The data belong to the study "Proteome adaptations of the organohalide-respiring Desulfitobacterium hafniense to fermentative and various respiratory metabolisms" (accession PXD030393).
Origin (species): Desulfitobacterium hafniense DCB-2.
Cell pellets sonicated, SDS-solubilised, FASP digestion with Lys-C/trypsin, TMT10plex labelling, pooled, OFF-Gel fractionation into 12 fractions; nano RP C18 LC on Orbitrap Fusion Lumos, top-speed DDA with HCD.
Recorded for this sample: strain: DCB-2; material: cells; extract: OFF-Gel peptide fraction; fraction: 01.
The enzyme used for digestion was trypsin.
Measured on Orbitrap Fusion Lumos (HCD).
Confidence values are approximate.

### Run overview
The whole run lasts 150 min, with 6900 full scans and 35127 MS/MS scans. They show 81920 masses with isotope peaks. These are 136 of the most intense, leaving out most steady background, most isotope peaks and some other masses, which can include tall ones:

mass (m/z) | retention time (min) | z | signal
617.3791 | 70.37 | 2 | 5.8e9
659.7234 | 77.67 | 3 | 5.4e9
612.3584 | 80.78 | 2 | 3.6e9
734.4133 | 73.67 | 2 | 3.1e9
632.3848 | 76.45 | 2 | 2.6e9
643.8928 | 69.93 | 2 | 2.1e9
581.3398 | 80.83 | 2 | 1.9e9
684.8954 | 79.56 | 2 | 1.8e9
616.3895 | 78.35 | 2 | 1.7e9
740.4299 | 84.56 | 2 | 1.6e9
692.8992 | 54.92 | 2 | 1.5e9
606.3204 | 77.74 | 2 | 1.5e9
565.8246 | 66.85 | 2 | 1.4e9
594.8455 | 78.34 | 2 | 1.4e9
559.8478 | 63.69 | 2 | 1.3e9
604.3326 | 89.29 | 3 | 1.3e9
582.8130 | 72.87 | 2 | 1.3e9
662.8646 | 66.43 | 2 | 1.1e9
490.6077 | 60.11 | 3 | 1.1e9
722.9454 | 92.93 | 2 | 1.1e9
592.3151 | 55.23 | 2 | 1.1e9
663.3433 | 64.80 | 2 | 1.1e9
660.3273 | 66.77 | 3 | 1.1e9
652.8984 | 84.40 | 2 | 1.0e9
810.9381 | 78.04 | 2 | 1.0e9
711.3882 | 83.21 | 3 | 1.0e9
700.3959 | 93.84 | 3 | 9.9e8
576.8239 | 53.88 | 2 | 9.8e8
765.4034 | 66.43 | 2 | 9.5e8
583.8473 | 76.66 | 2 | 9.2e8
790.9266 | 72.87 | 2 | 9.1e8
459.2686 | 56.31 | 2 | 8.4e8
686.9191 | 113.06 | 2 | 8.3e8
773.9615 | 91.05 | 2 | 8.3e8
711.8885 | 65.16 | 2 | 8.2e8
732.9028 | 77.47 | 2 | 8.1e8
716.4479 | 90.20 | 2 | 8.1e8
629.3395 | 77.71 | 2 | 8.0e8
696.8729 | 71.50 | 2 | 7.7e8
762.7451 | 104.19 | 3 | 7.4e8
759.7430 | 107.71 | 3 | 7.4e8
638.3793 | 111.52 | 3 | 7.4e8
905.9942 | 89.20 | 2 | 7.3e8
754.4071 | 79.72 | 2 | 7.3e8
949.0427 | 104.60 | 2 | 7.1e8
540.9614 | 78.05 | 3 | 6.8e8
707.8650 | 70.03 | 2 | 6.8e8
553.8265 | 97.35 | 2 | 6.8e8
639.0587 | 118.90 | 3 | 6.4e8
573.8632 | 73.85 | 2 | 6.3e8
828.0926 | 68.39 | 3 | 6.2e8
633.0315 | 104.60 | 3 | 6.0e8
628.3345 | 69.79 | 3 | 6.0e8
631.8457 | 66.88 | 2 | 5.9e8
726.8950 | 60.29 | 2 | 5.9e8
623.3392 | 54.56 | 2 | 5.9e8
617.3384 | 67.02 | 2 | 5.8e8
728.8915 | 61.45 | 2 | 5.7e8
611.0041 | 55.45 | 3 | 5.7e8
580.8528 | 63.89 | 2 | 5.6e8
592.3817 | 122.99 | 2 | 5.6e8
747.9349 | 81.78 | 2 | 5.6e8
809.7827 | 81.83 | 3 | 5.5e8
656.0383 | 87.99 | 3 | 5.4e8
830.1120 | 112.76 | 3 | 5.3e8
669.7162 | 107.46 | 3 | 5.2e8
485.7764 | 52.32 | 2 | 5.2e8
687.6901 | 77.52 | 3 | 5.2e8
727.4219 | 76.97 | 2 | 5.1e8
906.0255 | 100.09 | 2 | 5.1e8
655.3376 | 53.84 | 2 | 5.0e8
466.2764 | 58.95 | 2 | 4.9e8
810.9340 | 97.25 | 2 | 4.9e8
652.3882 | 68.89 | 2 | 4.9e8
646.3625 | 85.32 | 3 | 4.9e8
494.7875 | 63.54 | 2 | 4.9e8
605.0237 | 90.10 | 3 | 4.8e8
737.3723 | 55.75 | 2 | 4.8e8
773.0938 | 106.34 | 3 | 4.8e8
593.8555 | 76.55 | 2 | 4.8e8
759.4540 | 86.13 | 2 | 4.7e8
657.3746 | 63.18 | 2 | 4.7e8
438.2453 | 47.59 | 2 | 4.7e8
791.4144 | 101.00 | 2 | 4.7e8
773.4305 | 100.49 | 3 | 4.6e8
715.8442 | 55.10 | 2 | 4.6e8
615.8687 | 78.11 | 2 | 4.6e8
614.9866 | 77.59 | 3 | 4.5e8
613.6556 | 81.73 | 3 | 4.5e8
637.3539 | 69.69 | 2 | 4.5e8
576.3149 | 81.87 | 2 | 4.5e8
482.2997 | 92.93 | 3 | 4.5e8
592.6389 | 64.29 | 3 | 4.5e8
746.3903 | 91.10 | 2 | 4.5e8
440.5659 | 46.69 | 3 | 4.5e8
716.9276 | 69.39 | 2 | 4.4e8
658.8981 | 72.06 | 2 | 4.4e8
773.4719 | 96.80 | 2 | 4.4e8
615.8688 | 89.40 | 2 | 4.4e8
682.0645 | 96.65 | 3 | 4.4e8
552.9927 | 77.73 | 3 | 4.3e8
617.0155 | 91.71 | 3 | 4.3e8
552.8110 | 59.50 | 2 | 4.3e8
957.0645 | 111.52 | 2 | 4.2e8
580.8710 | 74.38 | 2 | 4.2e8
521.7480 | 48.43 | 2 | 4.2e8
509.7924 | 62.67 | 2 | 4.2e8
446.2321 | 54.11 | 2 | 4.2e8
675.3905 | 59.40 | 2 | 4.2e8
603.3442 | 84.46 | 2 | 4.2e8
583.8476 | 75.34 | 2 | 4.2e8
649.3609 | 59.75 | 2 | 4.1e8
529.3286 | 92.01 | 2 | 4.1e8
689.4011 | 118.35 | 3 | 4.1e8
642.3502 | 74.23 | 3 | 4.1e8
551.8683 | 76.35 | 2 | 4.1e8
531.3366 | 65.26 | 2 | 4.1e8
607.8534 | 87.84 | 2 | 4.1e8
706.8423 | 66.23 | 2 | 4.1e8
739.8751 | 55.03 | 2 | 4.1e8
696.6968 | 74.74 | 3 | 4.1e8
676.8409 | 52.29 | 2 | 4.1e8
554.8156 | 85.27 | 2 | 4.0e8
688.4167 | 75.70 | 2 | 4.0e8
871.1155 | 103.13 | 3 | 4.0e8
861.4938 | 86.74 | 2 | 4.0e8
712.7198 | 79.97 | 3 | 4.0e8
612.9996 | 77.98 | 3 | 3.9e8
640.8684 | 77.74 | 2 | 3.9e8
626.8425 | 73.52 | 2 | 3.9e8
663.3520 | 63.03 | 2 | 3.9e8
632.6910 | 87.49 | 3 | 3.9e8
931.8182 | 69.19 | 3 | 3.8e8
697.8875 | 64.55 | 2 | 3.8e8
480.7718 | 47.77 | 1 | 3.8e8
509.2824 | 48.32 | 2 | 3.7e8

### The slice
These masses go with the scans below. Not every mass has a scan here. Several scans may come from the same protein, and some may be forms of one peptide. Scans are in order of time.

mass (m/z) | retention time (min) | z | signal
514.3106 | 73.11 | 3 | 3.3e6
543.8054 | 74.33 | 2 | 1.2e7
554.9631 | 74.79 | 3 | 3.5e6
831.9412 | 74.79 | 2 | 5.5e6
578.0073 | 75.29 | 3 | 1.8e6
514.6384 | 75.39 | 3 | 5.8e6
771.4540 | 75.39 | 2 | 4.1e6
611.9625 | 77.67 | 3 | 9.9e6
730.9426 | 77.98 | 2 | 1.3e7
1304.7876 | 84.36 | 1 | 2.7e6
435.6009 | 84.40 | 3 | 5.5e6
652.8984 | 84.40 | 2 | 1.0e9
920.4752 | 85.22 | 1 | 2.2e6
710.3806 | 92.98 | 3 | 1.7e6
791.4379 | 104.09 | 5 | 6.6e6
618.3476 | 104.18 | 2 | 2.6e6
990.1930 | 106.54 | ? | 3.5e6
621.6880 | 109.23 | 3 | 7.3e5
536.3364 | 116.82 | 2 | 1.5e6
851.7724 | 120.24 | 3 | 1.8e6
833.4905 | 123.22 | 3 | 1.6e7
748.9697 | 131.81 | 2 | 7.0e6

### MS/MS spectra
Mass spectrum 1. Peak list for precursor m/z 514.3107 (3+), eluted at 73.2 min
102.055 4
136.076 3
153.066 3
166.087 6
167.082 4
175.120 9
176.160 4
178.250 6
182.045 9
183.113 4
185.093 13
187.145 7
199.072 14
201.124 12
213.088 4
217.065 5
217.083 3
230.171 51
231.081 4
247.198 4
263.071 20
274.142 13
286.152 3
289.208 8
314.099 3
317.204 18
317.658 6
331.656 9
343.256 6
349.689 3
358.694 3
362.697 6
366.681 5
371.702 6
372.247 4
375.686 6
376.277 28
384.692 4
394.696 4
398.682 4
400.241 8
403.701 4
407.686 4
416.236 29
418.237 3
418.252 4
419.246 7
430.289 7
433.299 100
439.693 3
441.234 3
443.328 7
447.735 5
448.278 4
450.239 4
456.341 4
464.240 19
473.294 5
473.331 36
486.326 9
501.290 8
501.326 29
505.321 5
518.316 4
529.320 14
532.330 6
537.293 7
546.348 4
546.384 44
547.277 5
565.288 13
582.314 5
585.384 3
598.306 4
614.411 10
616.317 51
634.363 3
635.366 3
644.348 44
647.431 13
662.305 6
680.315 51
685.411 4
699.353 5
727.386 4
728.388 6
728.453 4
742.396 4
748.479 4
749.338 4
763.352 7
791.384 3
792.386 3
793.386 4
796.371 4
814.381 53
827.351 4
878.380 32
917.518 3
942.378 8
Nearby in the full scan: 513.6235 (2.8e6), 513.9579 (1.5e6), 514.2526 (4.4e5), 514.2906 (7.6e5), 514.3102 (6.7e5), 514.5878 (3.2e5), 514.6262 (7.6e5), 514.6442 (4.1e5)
Potential peptides: {"[TMT6plex]-SIAINQPDPK[TMT6plex]": 0.90}
Identified fragments: tag ion at 230.171, a1 at 289.208, b1 at 317.204, y1 at 376.277, b2 at 430.289, y2 at 473.331, b3 at 501.326, b4 at 614.411, y4 at 685.411, b5 at 728.453

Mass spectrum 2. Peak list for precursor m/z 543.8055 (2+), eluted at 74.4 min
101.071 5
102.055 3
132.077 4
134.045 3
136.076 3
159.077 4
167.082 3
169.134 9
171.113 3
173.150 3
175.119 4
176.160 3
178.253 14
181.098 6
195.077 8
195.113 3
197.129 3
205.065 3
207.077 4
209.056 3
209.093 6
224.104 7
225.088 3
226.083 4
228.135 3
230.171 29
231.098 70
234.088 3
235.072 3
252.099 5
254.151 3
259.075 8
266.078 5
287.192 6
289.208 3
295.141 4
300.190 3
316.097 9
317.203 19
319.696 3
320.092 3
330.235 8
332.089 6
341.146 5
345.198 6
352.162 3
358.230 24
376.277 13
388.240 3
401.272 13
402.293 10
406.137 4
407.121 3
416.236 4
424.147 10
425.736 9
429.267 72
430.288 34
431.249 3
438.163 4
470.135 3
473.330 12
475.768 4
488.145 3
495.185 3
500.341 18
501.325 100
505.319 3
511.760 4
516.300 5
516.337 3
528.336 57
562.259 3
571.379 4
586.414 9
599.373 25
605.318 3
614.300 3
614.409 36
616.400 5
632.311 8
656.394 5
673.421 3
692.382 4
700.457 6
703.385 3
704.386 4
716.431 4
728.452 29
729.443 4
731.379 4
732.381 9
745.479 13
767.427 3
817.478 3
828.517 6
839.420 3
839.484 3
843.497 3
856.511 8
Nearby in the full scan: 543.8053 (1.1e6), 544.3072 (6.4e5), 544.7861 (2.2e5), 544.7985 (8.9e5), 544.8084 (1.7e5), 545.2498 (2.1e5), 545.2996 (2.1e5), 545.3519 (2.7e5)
Against scan 1, the neutral mass is about 454.31 Da lighter. Shared peaks include that scan's b1, b2, b3, b4 and b5. Shifted by that mass: that scan's y4 to 231.098 (y2 here).
Potential peptides: {"[TMT6plex]-SIAINQPD": 0.99}
Identified fragments: Imm-Q at 101.071, y1 at 134.045, tag ion at 230.171, y2 at 231.098, a1 at 289.208, b1 at 317.203, y3-H2O at 341.146, a2 at 402.293, b2 at 430.288, a3 at 473.330, b3 at 501.325, a4 at 586.414, b4 at 614.409, a5 at 700.457, b5 at 728.452, a6 at 828.517, b6-NH3 at 839.484, b6 at 856.511

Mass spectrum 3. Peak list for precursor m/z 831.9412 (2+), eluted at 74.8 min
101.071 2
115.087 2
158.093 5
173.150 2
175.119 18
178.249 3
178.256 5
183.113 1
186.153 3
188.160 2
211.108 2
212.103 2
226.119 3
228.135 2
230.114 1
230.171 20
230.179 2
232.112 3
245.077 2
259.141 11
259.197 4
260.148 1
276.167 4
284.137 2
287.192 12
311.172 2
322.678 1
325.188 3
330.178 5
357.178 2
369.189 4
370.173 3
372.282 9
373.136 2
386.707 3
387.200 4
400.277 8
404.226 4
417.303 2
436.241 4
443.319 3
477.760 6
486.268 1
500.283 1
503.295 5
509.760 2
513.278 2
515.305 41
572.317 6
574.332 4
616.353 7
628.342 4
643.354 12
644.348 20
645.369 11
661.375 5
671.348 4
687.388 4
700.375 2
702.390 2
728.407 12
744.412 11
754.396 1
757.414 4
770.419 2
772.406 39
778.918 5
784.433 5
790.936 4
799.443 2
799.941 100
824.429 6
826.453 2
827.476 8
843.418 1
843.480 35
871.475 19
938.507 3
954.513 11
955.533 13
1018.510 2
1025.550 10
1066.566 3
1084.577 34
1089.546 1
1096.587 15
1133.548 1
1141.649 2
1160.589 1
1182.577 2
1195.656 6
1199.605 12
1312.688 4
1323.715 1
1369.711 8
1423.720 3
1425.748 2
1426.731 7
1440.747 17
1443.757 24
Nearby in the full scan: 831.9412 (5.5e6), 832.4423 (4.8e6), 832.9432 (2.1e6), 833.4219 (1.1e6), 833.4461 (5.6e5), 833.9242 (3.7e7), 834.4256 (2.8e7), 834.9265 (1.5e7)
Potential peptides: {"[TMT6plex]-GLDEQVM[Oxidation]AAVQTR": 0.99}
Identified fragments: Imm-Q at 101.071, y1-NH3 at 158.093, y1 at 175.119, tag ion at 230.171, y2-NH3 at 259.141, a1 at 259.197, y2 at 276.167, b1 at 287.192, int. EQV at 357.178, a2 at 372.282, int. DEQ at 373.136, y3-NH3 at 387.200, b2 at 400.277, y3 at 404.226, y4-NH3 at 486.268, y4 at 503.295, b3 at 515.305, y5 at 574.332, a4 at 616.353, y6-NH3 at 628.342, b4 at 644.348, y6 at 645.369, y7-CH4SO at 728.407, a5 at 744.412, b5-H2O at 754.396, b5 at 772.406, precursor-CH4SO++ at 799.941, y8-CH4SO at 827.476, a6 at 843.480, b6 at 871.475, b7-CH4SO at 954.513, y9-CH4SO at 955.533, b7 at 1018.510, b8-CH4SO at 1025.550, y10-CH4SO at 1084.577, b8 at 1089.546, b9-CH4SO at 1096.587, b9 at 1160.589, b10-CH4SO at 1195.656, y11-CH4SO at 1199.605, y12-CH4SO at 1312.688, b11-CH4SO at 1323.715, b11-H2O at 1369.711

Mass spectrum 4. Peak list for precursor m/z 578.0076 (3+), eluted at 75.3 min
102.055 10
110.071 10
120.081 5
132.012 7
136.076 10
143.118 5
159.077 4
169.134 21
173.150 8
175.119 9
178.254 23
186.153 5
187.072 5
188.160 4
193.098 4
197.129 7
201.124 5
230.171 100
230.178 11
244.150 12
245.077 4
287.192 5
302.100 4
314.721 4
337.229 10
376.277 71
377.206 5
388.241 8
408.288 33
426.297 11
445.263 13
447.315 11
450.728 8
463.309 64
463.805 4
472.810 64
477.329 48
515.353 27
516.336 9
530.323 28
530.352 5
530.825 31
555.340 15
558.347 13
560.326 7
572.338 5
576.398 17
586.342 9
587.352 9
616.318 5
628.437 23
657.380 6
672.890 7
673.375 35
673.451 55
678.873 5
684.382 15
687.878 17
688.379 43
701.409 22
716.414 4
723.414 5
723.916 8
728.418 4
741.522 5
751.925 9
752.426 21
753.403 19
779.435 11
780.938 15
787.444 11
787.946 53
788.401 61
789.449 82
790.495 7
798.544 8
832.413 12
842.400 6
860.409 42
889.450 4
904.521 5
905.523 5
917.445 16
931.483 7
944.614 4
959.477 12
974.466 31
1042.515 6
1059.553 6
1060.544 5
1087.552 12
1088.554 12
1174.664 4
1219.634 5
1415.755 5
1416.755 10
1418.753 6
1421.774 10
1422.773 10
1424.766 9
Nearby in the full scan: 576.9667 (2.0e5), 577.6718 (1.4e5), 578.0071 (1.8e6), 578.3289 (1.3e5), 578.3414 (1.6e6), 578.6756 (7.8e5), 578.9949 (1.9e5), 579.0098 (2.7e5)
Potential peptides: {"[TMT6plex]-GTGLDDEGLIRK[TMT6plex]": 0.99}
Identified fragments: Imm-E at 102.055, tag ion at 230.171, b1 at 287.192, int. DEG at 302.100, y3-NH3++ at 314.721, y1 at 376.277, b2 at 388.241, y5++ at 408.288, b3 at 445.263, y6-H2O++ at 463.805, y6++ at 472.810, y2-NH3 at 515.353, y7++ at 530.323, a4 at 530.352, y7++ isotope at 530.825, b4 at 558.347, y3-NH3 at 628.437, y10++ at 672.890, b5 at 673.375, b11++ at 678.873, y11++ at 723.414, y4-NH3 at 741.522, b6 at 788.401, y5-NH3 at 798.544, a7 at 889.450, b7 at 917.445, y6 at 944.614, b8 at 974.466, a9 at 1059.553, b9 at 1087.552, b9 isotope at 1088.554, y8 at 1174.664

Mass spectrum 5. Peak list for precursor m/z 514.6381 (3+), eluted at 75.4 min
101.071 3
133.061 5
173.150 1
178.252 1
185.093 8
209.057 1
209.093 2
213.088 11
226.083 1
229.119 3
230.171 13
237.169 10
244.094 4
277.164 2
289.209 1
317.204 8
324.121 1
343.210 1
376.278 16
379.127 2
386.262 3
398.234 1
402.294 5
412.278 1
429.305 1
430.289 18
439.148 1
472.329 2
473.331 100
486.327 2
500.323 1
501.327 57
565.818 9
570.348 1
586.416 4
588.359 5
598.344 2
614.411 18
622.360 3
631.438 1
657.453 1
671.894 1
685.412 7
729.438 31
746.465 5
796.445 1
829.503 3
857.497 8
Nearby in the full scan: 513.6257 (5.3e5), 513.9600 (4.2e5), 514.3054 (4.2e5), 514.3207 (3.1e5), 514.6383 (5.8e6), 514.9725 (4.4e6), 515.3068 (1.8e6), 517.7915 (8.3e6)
Against scan 1, this peptide measures about 0.98 Da heavier. Recurring here: that scan's b1, b2, b3, b4, y1, y2 and y4. Shifted by that mass: scan 1's b5 to 729.438.
Potential peptides: {"[TMT6plex]-SIAIN[Deamidated]QPDPK[TMT6plex]": 0.98}
Identified fragments: Imm-Q at 101.071, int. PD-CO at 185.093, int. PD at 213.088, int. IN[Deamidated] at 229.119, tag ion at 230.171, y2++ at 237.169, int. N[Deamidated]Q at 244.094, a1 at 289.209, b1 at 317.204, y4++ at 343.210, y1 at 376.278, y5-H2O++ at 398.234, a2 at 402.294, b2-H2O at 412.278, b2 at 430.289, y2 at 473.331, b3 at 501.327, y3-H2O at 570.348, a4 at 586.416, y3 at 588.359, b4 at 614.411, y4 at 685.412, b5 at 729.438, y5-NH3 at 796.445, a6 at 829.503, b6 at 857.497

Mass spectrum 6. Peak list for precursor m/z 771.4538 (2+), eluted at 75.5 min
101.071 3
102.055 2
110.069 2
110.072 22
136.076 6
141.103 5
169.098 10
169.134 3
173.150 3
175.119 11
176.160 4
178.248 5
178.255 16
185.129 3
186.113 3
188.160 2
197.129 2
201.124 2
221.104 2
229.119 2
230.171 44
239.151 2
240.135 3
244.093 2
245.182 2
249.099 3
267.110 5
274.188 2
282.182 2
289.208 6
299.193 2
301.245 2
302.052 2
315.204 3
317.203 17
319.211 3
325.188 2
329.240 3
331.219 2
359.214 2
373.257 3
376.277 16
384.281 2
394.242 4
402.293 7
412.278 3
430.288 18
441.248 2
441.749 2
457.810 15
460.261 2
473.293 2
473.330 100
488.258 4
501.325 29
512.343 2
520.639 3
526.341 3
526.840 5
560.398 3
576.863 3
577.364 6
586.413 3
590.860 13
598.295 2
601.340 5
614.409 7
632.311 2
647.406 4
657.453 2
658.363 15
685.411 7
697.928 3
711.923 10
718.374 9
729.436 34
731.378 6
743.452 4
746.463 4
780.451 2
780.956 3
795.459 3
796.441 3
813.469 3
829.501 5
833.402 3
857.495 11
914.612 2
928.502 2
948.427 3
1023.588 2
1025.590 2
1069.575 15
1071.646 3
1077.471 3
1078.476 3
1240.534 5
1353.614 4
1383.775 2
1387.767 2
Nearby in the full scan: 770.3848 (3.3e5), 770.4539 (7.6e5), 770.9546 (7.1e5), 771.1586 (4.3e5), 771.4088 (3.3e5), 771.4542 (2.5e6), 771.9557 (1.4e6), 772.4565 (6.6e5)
The same neutral mass as scan 5, in a different charge state and at about the same time. Shared peaks include scan 5's b2, b3, b4, b5, b6, y1, y2 and y4.
Potential peptides: {"[TMT6plex]-SIAIN[Deamidated]QPDPK[TMT6plex]": 0.99}
Identified fragments: Imm-Q at 101.071, int. IA at 185.129, int. IN[Deamidated]-CO at 201.124, int. IN[Deamidated] at 229.119, tag ion at 230.171, int. N[Deamidated]Q at 244.093, a1 at 289.208, b1 at 317.203, y1 at 376.277, a2 at 402.293, b2-H2O at 412.278, b2 at 430.288, y2 at 473.330, b3 at 501.325, a4 at 586.413, b4 at 614.409, y4 at 685.411, b5 at 729.436, y5-H2O at 795.459, y5-NH3 at 796.441, y5 at 813.469, a6 at 829.501, b6 at 857.495, y6 at 928.502, b8 at 1069.575

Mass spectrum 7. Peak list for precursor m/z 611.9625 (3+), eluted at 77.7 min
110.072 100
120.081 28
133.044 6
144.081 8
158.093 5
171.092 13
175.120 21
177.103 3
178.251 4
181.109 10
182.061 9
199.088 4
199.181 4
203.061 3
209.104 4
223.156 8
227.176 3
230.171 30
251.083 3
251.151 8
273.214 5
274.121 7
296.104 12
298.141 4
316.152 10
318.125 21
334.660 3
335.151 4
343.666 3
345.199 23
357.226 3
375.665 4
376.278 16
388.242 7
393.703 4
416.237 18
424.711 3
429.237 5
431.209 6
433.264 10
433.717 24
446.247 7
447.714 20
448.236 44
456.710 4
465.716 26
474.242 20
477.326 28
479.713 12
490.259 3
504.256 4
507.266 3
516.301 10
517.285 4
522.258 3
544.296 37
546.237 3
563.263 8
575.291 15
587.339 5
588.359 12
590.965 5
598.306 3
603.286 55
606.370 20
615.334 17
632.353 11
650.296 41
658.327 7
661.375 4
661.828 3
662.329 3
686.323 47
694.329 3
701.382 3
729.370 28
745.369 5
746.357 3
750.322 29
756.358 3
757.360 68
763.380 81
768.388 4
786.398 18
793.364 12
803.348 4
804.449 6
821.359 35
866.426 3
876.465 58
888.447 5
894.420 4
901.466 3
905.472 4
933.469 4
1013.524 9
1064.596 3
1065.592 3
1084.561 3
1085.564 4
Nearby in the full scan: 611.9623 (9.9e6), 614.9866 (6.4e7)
Potential peptides: {"[TMT6plex]-DEEM[Oxidation]AHLLSDLC[Carbamidomethyl]R": 0.99}
Identified fragments: Imm-H at 110.072, Imm-C(cam) at 133.044, y1-NH3 at 158.093, y1 at 175.120, int. AH-CO at 181.109, int. LL-CO at 199.181, int. AH at 209.104, int. HL-CO at 223.156, int. LL at 227.176, tag ion at 230.171, int. HL at 251.151, int. LC[Carbamidomethyl] at 274.121, int. LSD-H2O at 298.141, int. LSD at 316.152, y2-NH3 at 318.125, y2 at 335.151, b1 at 345.199, int. LLSD at 429.237, y3-NH3 at 431.209, a2 at 446.247, y3 at 448.236, b2 at 474.242, b6++ at 479.713, y8++ at 507.266, y4-NH3 at 546.237, y4 at 563.263, a3 at 575.291, b3 at 603.286, y5 at 650.296, b4-CH4SO at 686.323, y6-H2O at 745.369, y6-NH3 at 746.357, b4 at 750.322, b5-CH4SO at 757.360, y6 at 763.380, a5 at 793.364, b5-H2O at 803.348, b5 at 821.359, y7 at 876.465, b6-CH4SO at 894.420, y8 at 1013.524, y9 at 1084.561, y9 isotope at 1085.564

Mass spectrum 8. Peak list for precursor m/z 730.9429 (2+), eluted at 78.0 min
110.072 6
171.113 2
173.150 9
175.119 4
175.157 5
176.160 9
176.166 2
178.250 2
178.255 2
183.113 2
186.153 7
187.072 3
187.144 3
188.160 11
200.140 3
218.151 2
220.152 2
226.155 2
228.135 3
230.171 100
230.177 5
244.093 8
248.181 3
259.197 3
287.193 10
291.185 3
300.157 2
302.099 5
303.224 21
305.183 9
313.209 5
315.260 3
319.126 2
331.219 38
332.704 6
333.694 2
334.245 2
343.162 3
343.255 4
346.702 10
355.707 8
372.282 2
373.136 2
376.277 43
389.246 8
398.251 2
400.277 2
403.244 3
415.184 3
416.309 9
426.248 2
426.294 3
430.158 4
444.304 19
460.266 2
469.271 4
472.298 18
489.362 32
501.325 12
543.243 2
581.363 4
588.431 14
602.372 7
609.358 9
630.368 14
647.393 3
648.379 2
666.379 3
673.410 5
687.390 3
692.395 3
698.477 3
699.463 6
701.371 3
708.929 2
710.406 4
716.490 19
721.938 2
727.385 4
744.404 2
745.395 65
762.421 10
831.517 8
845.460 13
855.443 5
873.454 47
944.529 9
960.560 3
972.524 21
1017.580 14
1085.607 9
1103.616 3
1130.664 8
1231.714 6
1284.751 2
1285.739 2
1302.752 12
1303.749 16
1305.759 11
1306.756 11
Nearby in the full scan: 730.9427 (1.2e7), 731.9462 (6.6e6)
Potential peptides: {"[TMT6plex]-TLGEDQVLK[TMT6plex]": 0.99}
Identified fragments: int. LG at 171.113, int. GE at 187.072, int. QV-CO at 200.140, int. QV at 228.135, tag ion at 230.171, int. DQ at 244.093, int. LGE at 300.157, int. GED at 302.099, a1 at 303.224, b1 at 331.219, int. DQV at 343.162, int. EDQ at 373.136, y1 at 376.277, int. LGED at 415.184, a2 at 416.309, b2-H2O at 426.294, int. GEDQ at 430.158, b2 at 444.304, y2 at 489.362, b3 at 501.325, y3 at 588.431, a4 at 602.372, b4 at 630.368, y4-H2O at 698.477, y4-NH3 at 699.463, y4 at 716.490, precursor-H2O++ at 721.938, b5-H2O at 727.385, b5 at 745.395, y5 at 831.517, a6 at 845.460, b6-H2O at 855.443, b6 at 873.454, a7 at 944.529, y6 at 960.560, b7 at 972.524, y7 at 1017.580, b8 at 1085.607, y8 at 1130.664

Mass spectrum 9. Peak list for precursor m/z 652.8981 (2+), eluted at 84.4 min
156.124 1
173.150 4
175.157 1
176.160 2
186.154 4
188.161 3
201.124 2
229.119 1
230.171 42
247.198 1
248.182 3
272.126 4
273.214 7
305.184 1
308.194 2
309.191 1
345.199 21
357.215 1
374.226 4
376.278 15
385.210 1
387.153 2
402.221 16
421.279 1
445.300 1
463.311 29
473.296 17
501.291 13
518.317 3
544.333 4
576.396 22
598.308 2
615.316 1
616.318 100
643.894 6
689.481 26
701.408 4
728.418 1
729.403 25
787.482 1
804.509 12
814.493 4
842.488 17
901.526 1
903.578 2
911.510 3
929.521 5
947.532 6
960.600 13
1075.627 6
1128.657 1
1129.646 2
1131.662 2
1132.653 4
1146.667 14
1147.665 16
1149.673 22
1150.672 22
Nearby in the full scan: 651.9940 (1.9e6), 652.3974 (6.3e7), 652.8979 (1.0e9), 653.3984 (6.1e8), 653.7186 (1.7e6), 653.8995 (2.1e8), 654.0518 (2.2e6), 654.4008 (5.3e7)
Potential peptides: {"[TMT6plex]-DGVDILSK[TMT6plex]": 0.99}
Identified fragments: int. LS at 201.124, int. DI at 229.119, tag ion at 230.171, int. GVD at 272.126, b1 at 345.199, a2 at 374.226, y1 at 376.278, int. GVDI at 385.210, b2 at 402.221, y2-H2O at 445.300, y2 at 463.311, a3 at 473.296, b3 at 501.291, y3 at 576.396, b4-H2O at 598.308, b4 at 616.318, precursor-H2O++ at 643.894, y4 at 689.481, a5 at 701.408, b5 at 729.403, y5-NH3 at 787.482, y5 at 804.509, a6 at 814.493, b6 at 842.488, a7 at 901.526, y6 at 903.578, b7-H2O at 911.510, b7 at 929.521, y7 at 960.600

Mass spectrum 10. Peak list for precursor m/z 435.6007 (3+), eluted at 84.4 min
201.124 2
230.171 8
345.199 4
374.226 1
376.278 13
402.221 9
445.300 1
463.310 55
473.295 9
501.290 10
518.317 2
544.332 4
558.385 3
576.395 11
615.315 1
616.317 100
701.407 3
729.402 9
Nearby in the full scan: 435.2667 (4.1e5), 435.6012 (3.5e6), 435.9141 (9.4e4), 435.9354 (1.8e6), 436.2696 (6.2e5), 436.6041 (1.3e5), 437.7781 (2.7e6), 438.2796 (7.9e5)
Same neutral mass as scan 9, in a different charge state and at about the same time. Shared peaks include that scan's b1, b2, b3, b4, b5, y1, y2 and y3.
Potential peptides: {"[TMT6plex]-DGVDILSK[TMT6plex]": 0.99}
Identified fragments: int. LS at 201.124, tag ion at 230.171, b1 at 345.199, a2 at 374.226, y1 at 376.278, b2 at 402.221, y2-H2O at 445.300, y2 at 463.310, a3 at 473.295, b3 at 501.290, y3-H2O at 558.385, y3 at 576.395, b4 at 616.317, a5 at 701.407, b5 at 729.402

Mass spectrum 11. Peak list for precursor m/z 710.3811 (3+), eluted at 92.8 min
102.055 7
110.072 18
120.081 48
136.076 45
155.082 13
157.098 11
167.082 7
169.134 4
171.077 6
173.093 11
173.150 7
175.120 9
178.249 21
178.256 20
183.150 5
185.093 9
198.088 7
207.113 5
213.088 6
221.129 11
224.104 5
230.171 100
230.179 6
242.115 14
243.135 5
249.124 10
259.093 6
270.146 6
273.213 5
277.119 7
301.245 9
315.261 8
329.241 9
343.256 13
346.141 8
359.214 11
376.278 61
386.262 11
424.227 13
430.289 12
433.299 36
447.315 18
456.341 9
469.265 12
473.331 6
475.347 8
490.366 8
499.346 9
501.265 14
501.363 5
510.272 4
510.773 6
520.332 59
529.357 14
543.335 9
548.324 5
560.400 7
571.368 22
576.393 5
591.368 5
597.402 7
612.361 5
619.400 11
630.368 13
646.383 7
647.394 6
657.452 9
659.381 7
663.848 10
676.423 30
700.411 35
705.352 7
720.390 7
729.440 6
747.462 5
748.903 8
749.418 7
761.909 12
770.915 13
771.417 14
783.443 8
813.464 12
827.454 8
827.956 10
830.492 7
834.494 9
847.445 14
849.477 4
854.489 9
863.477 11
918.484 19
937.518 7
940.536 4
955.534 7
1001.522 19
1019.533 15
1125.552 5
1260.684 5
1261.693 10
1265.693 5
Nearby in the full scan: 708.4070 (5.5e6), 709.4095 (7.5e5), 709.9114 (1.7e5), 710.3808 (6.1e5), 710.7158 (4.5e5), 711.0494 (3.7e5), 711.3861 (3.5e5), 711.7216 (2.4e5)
Potential peptides: {"[TMT6plex]-ILN[Deamidated]EM[Oxidation]ATFESAGVSGK[TMT6plex]": 0.99}
Identified fragments: Imm-E at 102.055, Imm-F at 120.081, tag ion at 230.171, a1 at 315.261, b1 at 343.256, y1 at 376.278, y2 at 433.299, b2 at 456.341, y3 at 520.332, b3 at 571.368, y4 at 619.400, y5 at 676.423, b4 at 700.411, y6 at 747.462, b5-CH4SO at 783.443, y7 at 834.494, b5 at 847.445, b6-CH4SO at 854.489, b6 at 918.484, b7-CH4SO at 955.534, b7-H2O at 1001.522, b7 at 1019.533

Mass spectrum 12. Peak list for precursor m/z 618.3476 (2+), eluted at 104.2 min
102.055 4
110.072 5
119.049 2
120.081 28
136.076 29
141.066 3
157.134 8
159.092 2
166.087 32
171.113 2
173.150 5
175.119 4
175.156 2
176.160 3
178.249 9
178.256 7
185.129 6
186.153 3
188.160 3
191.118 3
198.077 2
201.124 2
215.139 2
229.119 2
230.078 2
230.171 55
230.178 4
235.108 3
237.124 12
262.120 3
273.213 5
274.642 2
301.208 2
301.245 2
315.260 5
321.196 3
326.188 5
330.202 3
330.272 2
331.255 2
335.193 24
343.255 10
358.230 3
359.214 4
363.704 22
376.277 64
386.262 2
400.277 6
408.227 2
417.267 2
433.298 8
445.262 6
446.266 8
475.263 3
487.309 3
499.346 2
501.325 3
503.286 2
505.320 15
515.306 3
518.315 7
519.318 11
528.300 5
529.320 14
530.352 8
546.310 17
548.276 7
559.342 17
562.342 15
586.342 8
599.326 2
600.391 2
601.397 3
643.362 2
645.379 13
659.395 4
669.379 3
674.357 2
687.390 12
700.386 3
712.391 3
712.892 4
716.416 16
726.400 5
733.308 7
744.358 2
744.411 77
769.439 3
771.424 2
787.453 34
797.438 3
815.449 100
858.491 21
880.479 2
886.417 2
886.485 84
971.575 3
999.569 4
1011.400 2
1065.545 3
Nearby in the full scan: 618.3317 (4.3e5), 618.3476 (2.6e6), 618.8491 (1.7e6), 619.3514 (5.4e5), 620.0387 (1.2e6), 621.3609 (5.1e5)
Potential peptides: {"[TMT6plex]-LGEGTGAAIAF": 0.99}
Identified fragments: Imm-E at 102.055, Imm-F at 120.081, int. AI-CO at 157.134, y1 at 166.087, int. AI at 185.129, tag ion at 230.171, y2 at 237.124, a1 at 315.260, b1 at 343.255, b2 at 400.277, a3 at 501.325, b3 at 529.320, b4 at 586.342, a5 at 659.395, b5-H2O at 669.379, b5 at 687.390, a6 at 716.416, b6-H2O at 726.400, b6 at 744.411, a7 at 787.453, b7-H2O at 797.438, b7 at 815.449, a8 at 858.491, b8 at 886.485, a9 at 971.575, b9 at 999.569

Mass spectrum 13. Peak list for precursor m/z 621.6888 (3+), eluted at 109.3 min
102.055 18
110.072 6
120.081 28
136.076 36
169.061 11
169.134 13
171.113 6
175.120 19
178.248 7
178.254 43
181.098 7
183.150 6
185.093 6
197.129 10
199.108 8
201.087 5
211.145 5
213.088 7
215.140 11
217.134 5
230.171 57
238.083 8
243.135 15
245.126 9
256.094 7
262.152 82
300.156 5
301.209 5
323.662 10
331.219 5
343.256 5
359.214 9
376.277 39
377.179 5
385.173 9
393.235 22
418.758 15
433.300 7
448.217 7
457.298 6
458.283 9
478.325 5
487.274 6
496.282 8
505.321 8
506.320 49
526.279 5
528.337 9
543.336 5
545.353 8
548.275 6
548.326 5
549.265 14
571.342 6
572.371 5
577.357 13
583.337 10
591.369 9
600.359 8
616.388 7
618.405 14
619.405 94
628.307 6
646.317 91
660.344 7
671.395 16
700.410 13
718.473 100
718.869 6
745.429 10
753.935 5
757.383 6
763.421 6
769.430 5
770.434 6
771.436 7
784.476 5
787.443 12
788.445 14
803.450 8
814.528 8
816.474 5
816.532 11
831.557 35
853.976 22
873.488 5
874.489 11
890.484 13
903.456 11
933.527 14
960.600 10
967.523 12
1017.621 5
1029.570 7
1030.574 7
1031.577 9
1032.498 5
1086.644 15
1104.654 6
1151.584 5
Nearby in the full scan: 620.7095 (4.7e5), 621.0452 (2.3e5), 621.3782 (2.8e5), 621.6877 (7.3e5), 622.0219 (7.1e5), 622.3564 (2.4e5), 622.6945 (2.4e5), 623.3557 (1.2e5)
Potential peptides: {"[TMT6plex]-YILVLEGSIPTADSR": 0.99}
Identified fragments: Imm-E at 102.055, Imm-Y at 136.076, int. PT-CO at 171.113, y1 at 175.120, int. PT-H2O at 181.098, int. IP-CO at 183.150, int. PT at 199.108, int. IP at 211.145, int. LE-CO at 215.140, tag ion at 230.171, int. LE at 243.135, y2-NH3 at 245.126, y2 at 262.152, int. LEG at 300.156, y6++ at 323.662, y3 at 377.179, int. PTAD at 385.173, b1 at 393.235, y4 at 448.217, a2 at 478.325, b2 at 506.320, y5 at 549.265, b3 at 619.405, y6-H2O at 628.307, y6 at 646.317, b4 at 718.473, b5 at 831.557, y9 at 903.456, b6 at 960.600, b7 at 1017.621, y10 at 1032.498, b8-H2O at 1086.644, b8 at 1104.654

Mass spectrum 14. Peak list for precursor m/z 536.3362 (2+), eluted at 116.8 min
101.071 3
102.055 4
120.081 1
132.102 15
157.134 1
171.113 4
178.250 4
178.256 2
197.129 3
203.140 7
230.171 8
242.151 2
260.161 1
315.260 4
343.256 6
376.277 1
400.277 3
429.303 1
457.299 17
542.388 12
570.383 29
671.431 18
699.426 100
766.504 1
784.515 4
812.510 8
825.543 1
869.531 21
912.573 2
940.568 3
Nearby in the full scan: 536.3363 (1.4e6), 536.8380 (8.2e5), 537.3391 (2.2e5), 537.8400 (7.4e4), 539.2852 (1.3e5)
Potential peptides: {"[TMT6plex]-IGGLEIGAL": 0.99}
Identified fragments: Imm-E at 102.055, y1 at 132.102, int. GL at 171.113, y2 at 203.140, tag ion at 230.171, y3-H2O at 242.151, y3 at 260.161, a1 at 315.260, b1 at 343.256, b2 at 400.277, a3 at 429.303, b3 at 457.299, a4 at 542.388, b4 at 570.383, a5 at 671.431, b5 at 699.426, a6 at 784.515, b6 at 812.510, b7 at 869.531, a8 at 912.573, b8 at 940.568

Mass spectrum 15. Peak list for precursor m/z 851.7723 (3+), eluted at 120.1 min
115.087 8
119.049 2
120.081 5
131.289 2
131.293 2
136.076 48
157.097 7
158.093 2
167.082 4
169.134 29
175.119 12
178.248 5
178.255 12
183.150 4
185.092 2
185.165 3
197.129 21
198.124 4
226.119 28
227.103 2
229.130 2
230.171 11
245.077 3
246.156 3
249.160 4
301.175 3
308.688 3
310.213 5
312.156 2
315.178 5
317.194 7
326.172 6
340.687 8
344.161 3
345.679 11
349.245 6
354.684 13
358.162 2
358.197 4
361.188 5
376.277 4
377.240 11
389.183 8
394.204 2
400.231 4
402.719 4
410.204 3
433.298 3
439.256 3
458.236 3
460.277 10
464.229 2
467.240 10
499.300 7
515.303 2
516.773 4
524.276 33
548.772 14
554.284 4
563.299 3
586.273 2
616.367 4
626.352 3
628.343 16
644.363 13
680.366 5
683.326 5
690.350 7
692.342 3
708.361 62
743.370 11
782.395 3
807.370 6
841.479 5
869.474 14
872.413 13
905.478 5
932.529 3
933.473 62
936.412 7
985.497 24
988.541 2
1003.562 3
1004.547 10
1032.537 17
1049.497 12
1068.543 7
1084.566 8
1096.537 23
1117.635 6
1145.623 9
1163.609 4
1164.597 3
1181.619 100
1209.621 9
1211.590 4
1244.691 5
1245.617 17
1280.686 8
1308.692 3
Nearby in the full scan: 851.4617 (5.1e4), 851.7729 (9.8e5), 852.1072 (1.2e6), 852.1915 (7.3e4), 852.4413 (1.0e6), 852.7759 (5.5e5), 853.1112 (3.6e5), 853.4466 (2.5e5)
Potential peptides: {"[TMT6plex]-FM[Oxidation]PSPQYLVPVLEDEVM[Oxidation]AAR": 0.99}
Identified fragments: Imm-F at 120.081, Imm-Y at 136.076, y1-NH3 at 158.093, y1 at 175.119, y2-NH3 at 229.130, tag ion at 230.171, y2 at 246.156, int. LVP at 310.213, y3 at 317.194, a1 at 349.245, int. LED at 358.162, b1 at 377.240, int. PQY at 389.183, y4-CH4SO at 400.231, int. PSPQ at 410.204, int. PVLE at 439.256, b2-CH4SO at 460.277, y4 at 464.229, y5-CH4SO at 499.300, b2 at 524.276, int. PVLED at 554.284, y5 at 563.299, y6-CH4SO at 628.343, b4-CH4SO at 644.363, a4 at 680.366, int. PVLEDE at 683.326, b4-H2O at 690.350, y6 at 692.342, b4 at 708.361, y7-CH4SO at 743.370, y7 at 807.370, b6-CH4SO at 869.474, y8-CH4SO at 872.413, a6 at 905.478, b6 at 933.473, y8 at 936.412, y9-CH4SO at 985.497, b7-CH4SO at 1032.537, y9 at 1049.497, a7 at 1068.543, y10-CH4SO at 1084.566, b7 at 1096.537, b8-CH4SO at 1145.623, a8 at 1181.619, b8 at 1209.621, b9-CH4SO at 1244.691, y11 at 1245.617, y12-CH4SO at 1280.686, b9 at 1308.692

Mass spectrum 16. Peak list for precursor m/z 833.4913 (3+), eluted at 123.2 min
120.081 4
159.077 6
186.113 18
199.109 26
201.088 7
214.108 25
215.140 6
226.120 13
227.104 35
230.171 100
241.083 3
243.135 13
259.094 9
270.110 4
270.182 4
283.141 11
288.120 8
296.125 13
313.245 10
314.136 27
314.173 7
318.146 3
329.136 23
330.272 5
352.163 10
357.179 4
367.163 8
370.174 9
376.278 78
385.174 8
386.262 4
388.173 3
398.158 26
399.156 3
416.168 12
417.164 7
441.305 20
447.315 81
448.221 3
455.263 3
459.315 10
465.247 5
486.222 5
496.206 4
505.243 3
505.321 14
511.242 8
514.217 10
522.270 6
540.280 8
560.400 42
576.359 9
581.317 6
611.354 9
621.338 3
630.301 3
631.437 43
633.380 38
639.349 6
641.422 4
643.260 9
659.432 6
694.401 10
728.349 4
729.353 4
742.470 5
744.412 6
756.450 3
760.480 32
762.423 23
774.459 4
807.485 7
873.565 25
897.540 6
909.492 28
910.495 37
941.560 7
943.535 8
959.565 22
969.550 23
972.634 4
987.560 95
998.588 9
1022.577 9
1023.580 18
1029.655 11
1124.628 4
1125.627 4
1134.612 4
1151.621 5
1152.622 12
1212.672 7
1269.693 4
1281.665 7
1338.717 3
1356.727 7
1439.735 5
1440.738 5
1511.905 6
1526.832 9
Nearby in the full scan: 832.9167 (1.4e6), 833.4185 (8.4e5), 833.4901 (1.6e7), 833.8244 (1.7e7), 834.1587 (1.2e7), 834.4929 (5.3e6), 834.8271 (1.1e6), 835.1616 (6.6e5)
Potential peptides: {"[TMT6plex]-LDSLTK[Succinyl]PQGSLGVLEALAK[TMT6plex]": 0.90}
Identified fragments: tag ion at 230.171, int. LGV at 270.182, int. PQG at 283.141, int. LEA at 314.173, int. PQGS at 370.174, y1 at 376.278, y2 at 447.315, int. PQGSLG at 540.280, y3 at 560.400, y4 at 631.437, y5-H2O at 742.470, y13++ at 756.450, y5 at 760.480, y6 at 873.565, a6 at 959.565, b6-H2O at 969.550, y7 at 972.634, b6 at 987.560, y8 at 1029.655, b8 at 1212.672, b9 at 1269.693, b10-H2O at 1338.717, b10 at 1356.727, y13 at 1511.905, b12 at 1526.832

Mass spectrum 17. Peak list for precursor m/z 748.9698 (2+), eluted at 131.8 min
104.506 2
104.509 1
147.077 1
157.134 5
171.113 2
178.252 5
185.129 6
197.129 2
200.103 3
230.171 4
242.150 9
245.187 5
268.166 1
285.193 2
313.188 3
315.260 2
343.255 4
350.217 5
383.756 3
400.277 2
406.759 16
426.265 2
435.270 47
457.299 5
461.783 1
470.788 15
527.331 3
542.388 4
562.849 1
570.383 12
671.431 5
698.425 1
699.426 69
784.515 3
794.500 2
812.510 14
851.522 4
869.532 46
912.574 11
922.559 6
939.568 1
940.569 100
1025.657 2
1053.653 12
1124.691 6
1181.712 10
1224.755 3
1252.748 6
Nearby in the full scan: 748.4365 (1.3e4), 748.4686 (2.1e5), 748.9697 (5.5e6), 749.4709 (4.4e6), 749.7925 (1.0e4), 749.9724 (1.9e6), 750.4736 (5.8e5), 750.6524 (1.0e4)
Against scan 14, this peptide measures about 425.27 Da heavier. Recurring here: scan 14's b1, b2, b3, b4, b5, b6, b7 and b8.
Potential peptides: {"[TMT6plex]-IGGLEIGALAGAIL": 0.99}
Identified fragments: int. AL-CO at 157.134, int. GL at 171.113, int. AL at 185.129, int. AGA at 200.103, tag ion at 230.171, int. IGA at 242.150, y2 at 245.187, int. GALA at 313.188, a1 at 315.260, b1 at 343.255, b2 at 400.277, b3 at 457.299, a4 at 542.388, b4 at 570.383, a5 at 671.431, b5 at 699.426, a6 at 784.515, b6-H2O at 794.500, b6 at 812.510, b7-H2O at 851.522, b7 at 869.532, a8 at 912.574, b8-H2O at 922.559, b8 at 940.569, a9 at 1025.657, b9 at 1053.653, b10 at 1124.691, b11 at 1181.712, a12 at 1224.755, b12 at 1252.748

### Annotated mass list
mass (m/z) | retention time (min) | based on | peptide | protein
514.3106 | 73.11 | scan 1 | [TMT6plex]-SIAINQPDPK[TMT6plex] | cobT
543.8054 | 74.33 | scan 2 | [TMT6plex]-SIAINQPD | cobT
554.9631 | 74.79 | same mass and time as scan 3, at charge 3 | [TMT6plex]-GLDEQVM[Oxidation]AAVQTR | cobT
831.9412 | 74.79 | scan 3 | [TMT6plex]-GLDEQVM[Oxidation]AAVQTR | cobT
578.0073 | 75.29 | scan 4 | [TMT6plex]-GTGLDDEGLIRK[TMT6plex] | cobT
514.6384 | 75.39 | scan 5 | [TMT6plex]-SIAIN[Deamidated]QPDPK[TMT6plex] | cobT
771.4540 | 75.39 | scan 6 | [TMT6plex]-SIAIN[Deamidated]QPDPK[TMT6plex] | cobT
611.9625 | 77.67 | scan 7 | [TMT6plex]-DEEM[Oxidation]AHLLSDLC[Carbamidomethyl]R | Uncharacterized protein (B8FY66)
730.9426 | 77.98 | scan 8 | [TMT6plex]-TLGEDQVLK[TMT6plex] | Uncharacterized protein (B8FY66)
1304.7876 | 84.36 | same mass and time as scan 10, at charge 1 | [TMT6plex]-DGVDILSK[TMT6plex] | cobT
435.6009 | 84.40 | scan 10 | [TMT6plex]-DGVDILSK[TMT6plex] | cobT
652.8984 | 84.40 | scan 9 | [TMT6plex]-DGVDILSK[TMT6plex] | cobT
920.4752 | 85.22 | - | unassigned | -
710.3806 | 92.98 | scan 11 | [TMT6plex]-ILN[Deamidated]EM[Oxidation]ATFESAGVSGK[TMT6plex] | cobT
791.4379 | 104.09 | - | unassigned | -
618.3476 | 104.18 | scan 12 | [TMT6plex]-LGEGTGAAIAF | cobT
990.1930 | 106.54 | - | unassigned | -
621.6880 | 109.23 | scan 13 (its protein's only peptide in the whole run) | [TMT6plex]-YILVLEGSIPTADSR | Hydrogenase (NiFe) small subunit HydA (B8G2D9) (rests on one peptide)
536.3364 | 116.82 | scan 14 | [TMT6plex]-IGGLEIGAL | cobT
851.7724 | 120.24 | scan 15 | [TMT6plex]-FM[Oxidation]PSPQYLVPVLEDEVM[Oxidation]AAR | Uncharacterized protein (B8FY66)
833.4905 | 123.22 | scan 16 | [TMT6plex]-LDSLTK[Succinyl]PQGSLGVLEALAK[TMT6plex] | cobT
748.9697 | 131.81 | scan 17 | [TMT6plex]-IGGLEIGALAGAIL | cobT

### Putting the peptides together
- Scans 1, 2, 3, 4, 5, 6, 9, 10, 11, 12, 14, 16 and 17: 10 peptides of Nicotinate-nucleotide--dimethylbenzimidazole phosphoribosyltransferase (cobT, B8G2F3). These scans cover residues 31-62, 220-231, 238-269, 333-343 and 352-367 of its 368 residues.
- Scans 7, 8 and 15: 3 peptides of Uncharacterized protein (Dhaf_0102, B8FY66). These scans cover residues 138-146, 195-214 and 297-309 of its 336 residues.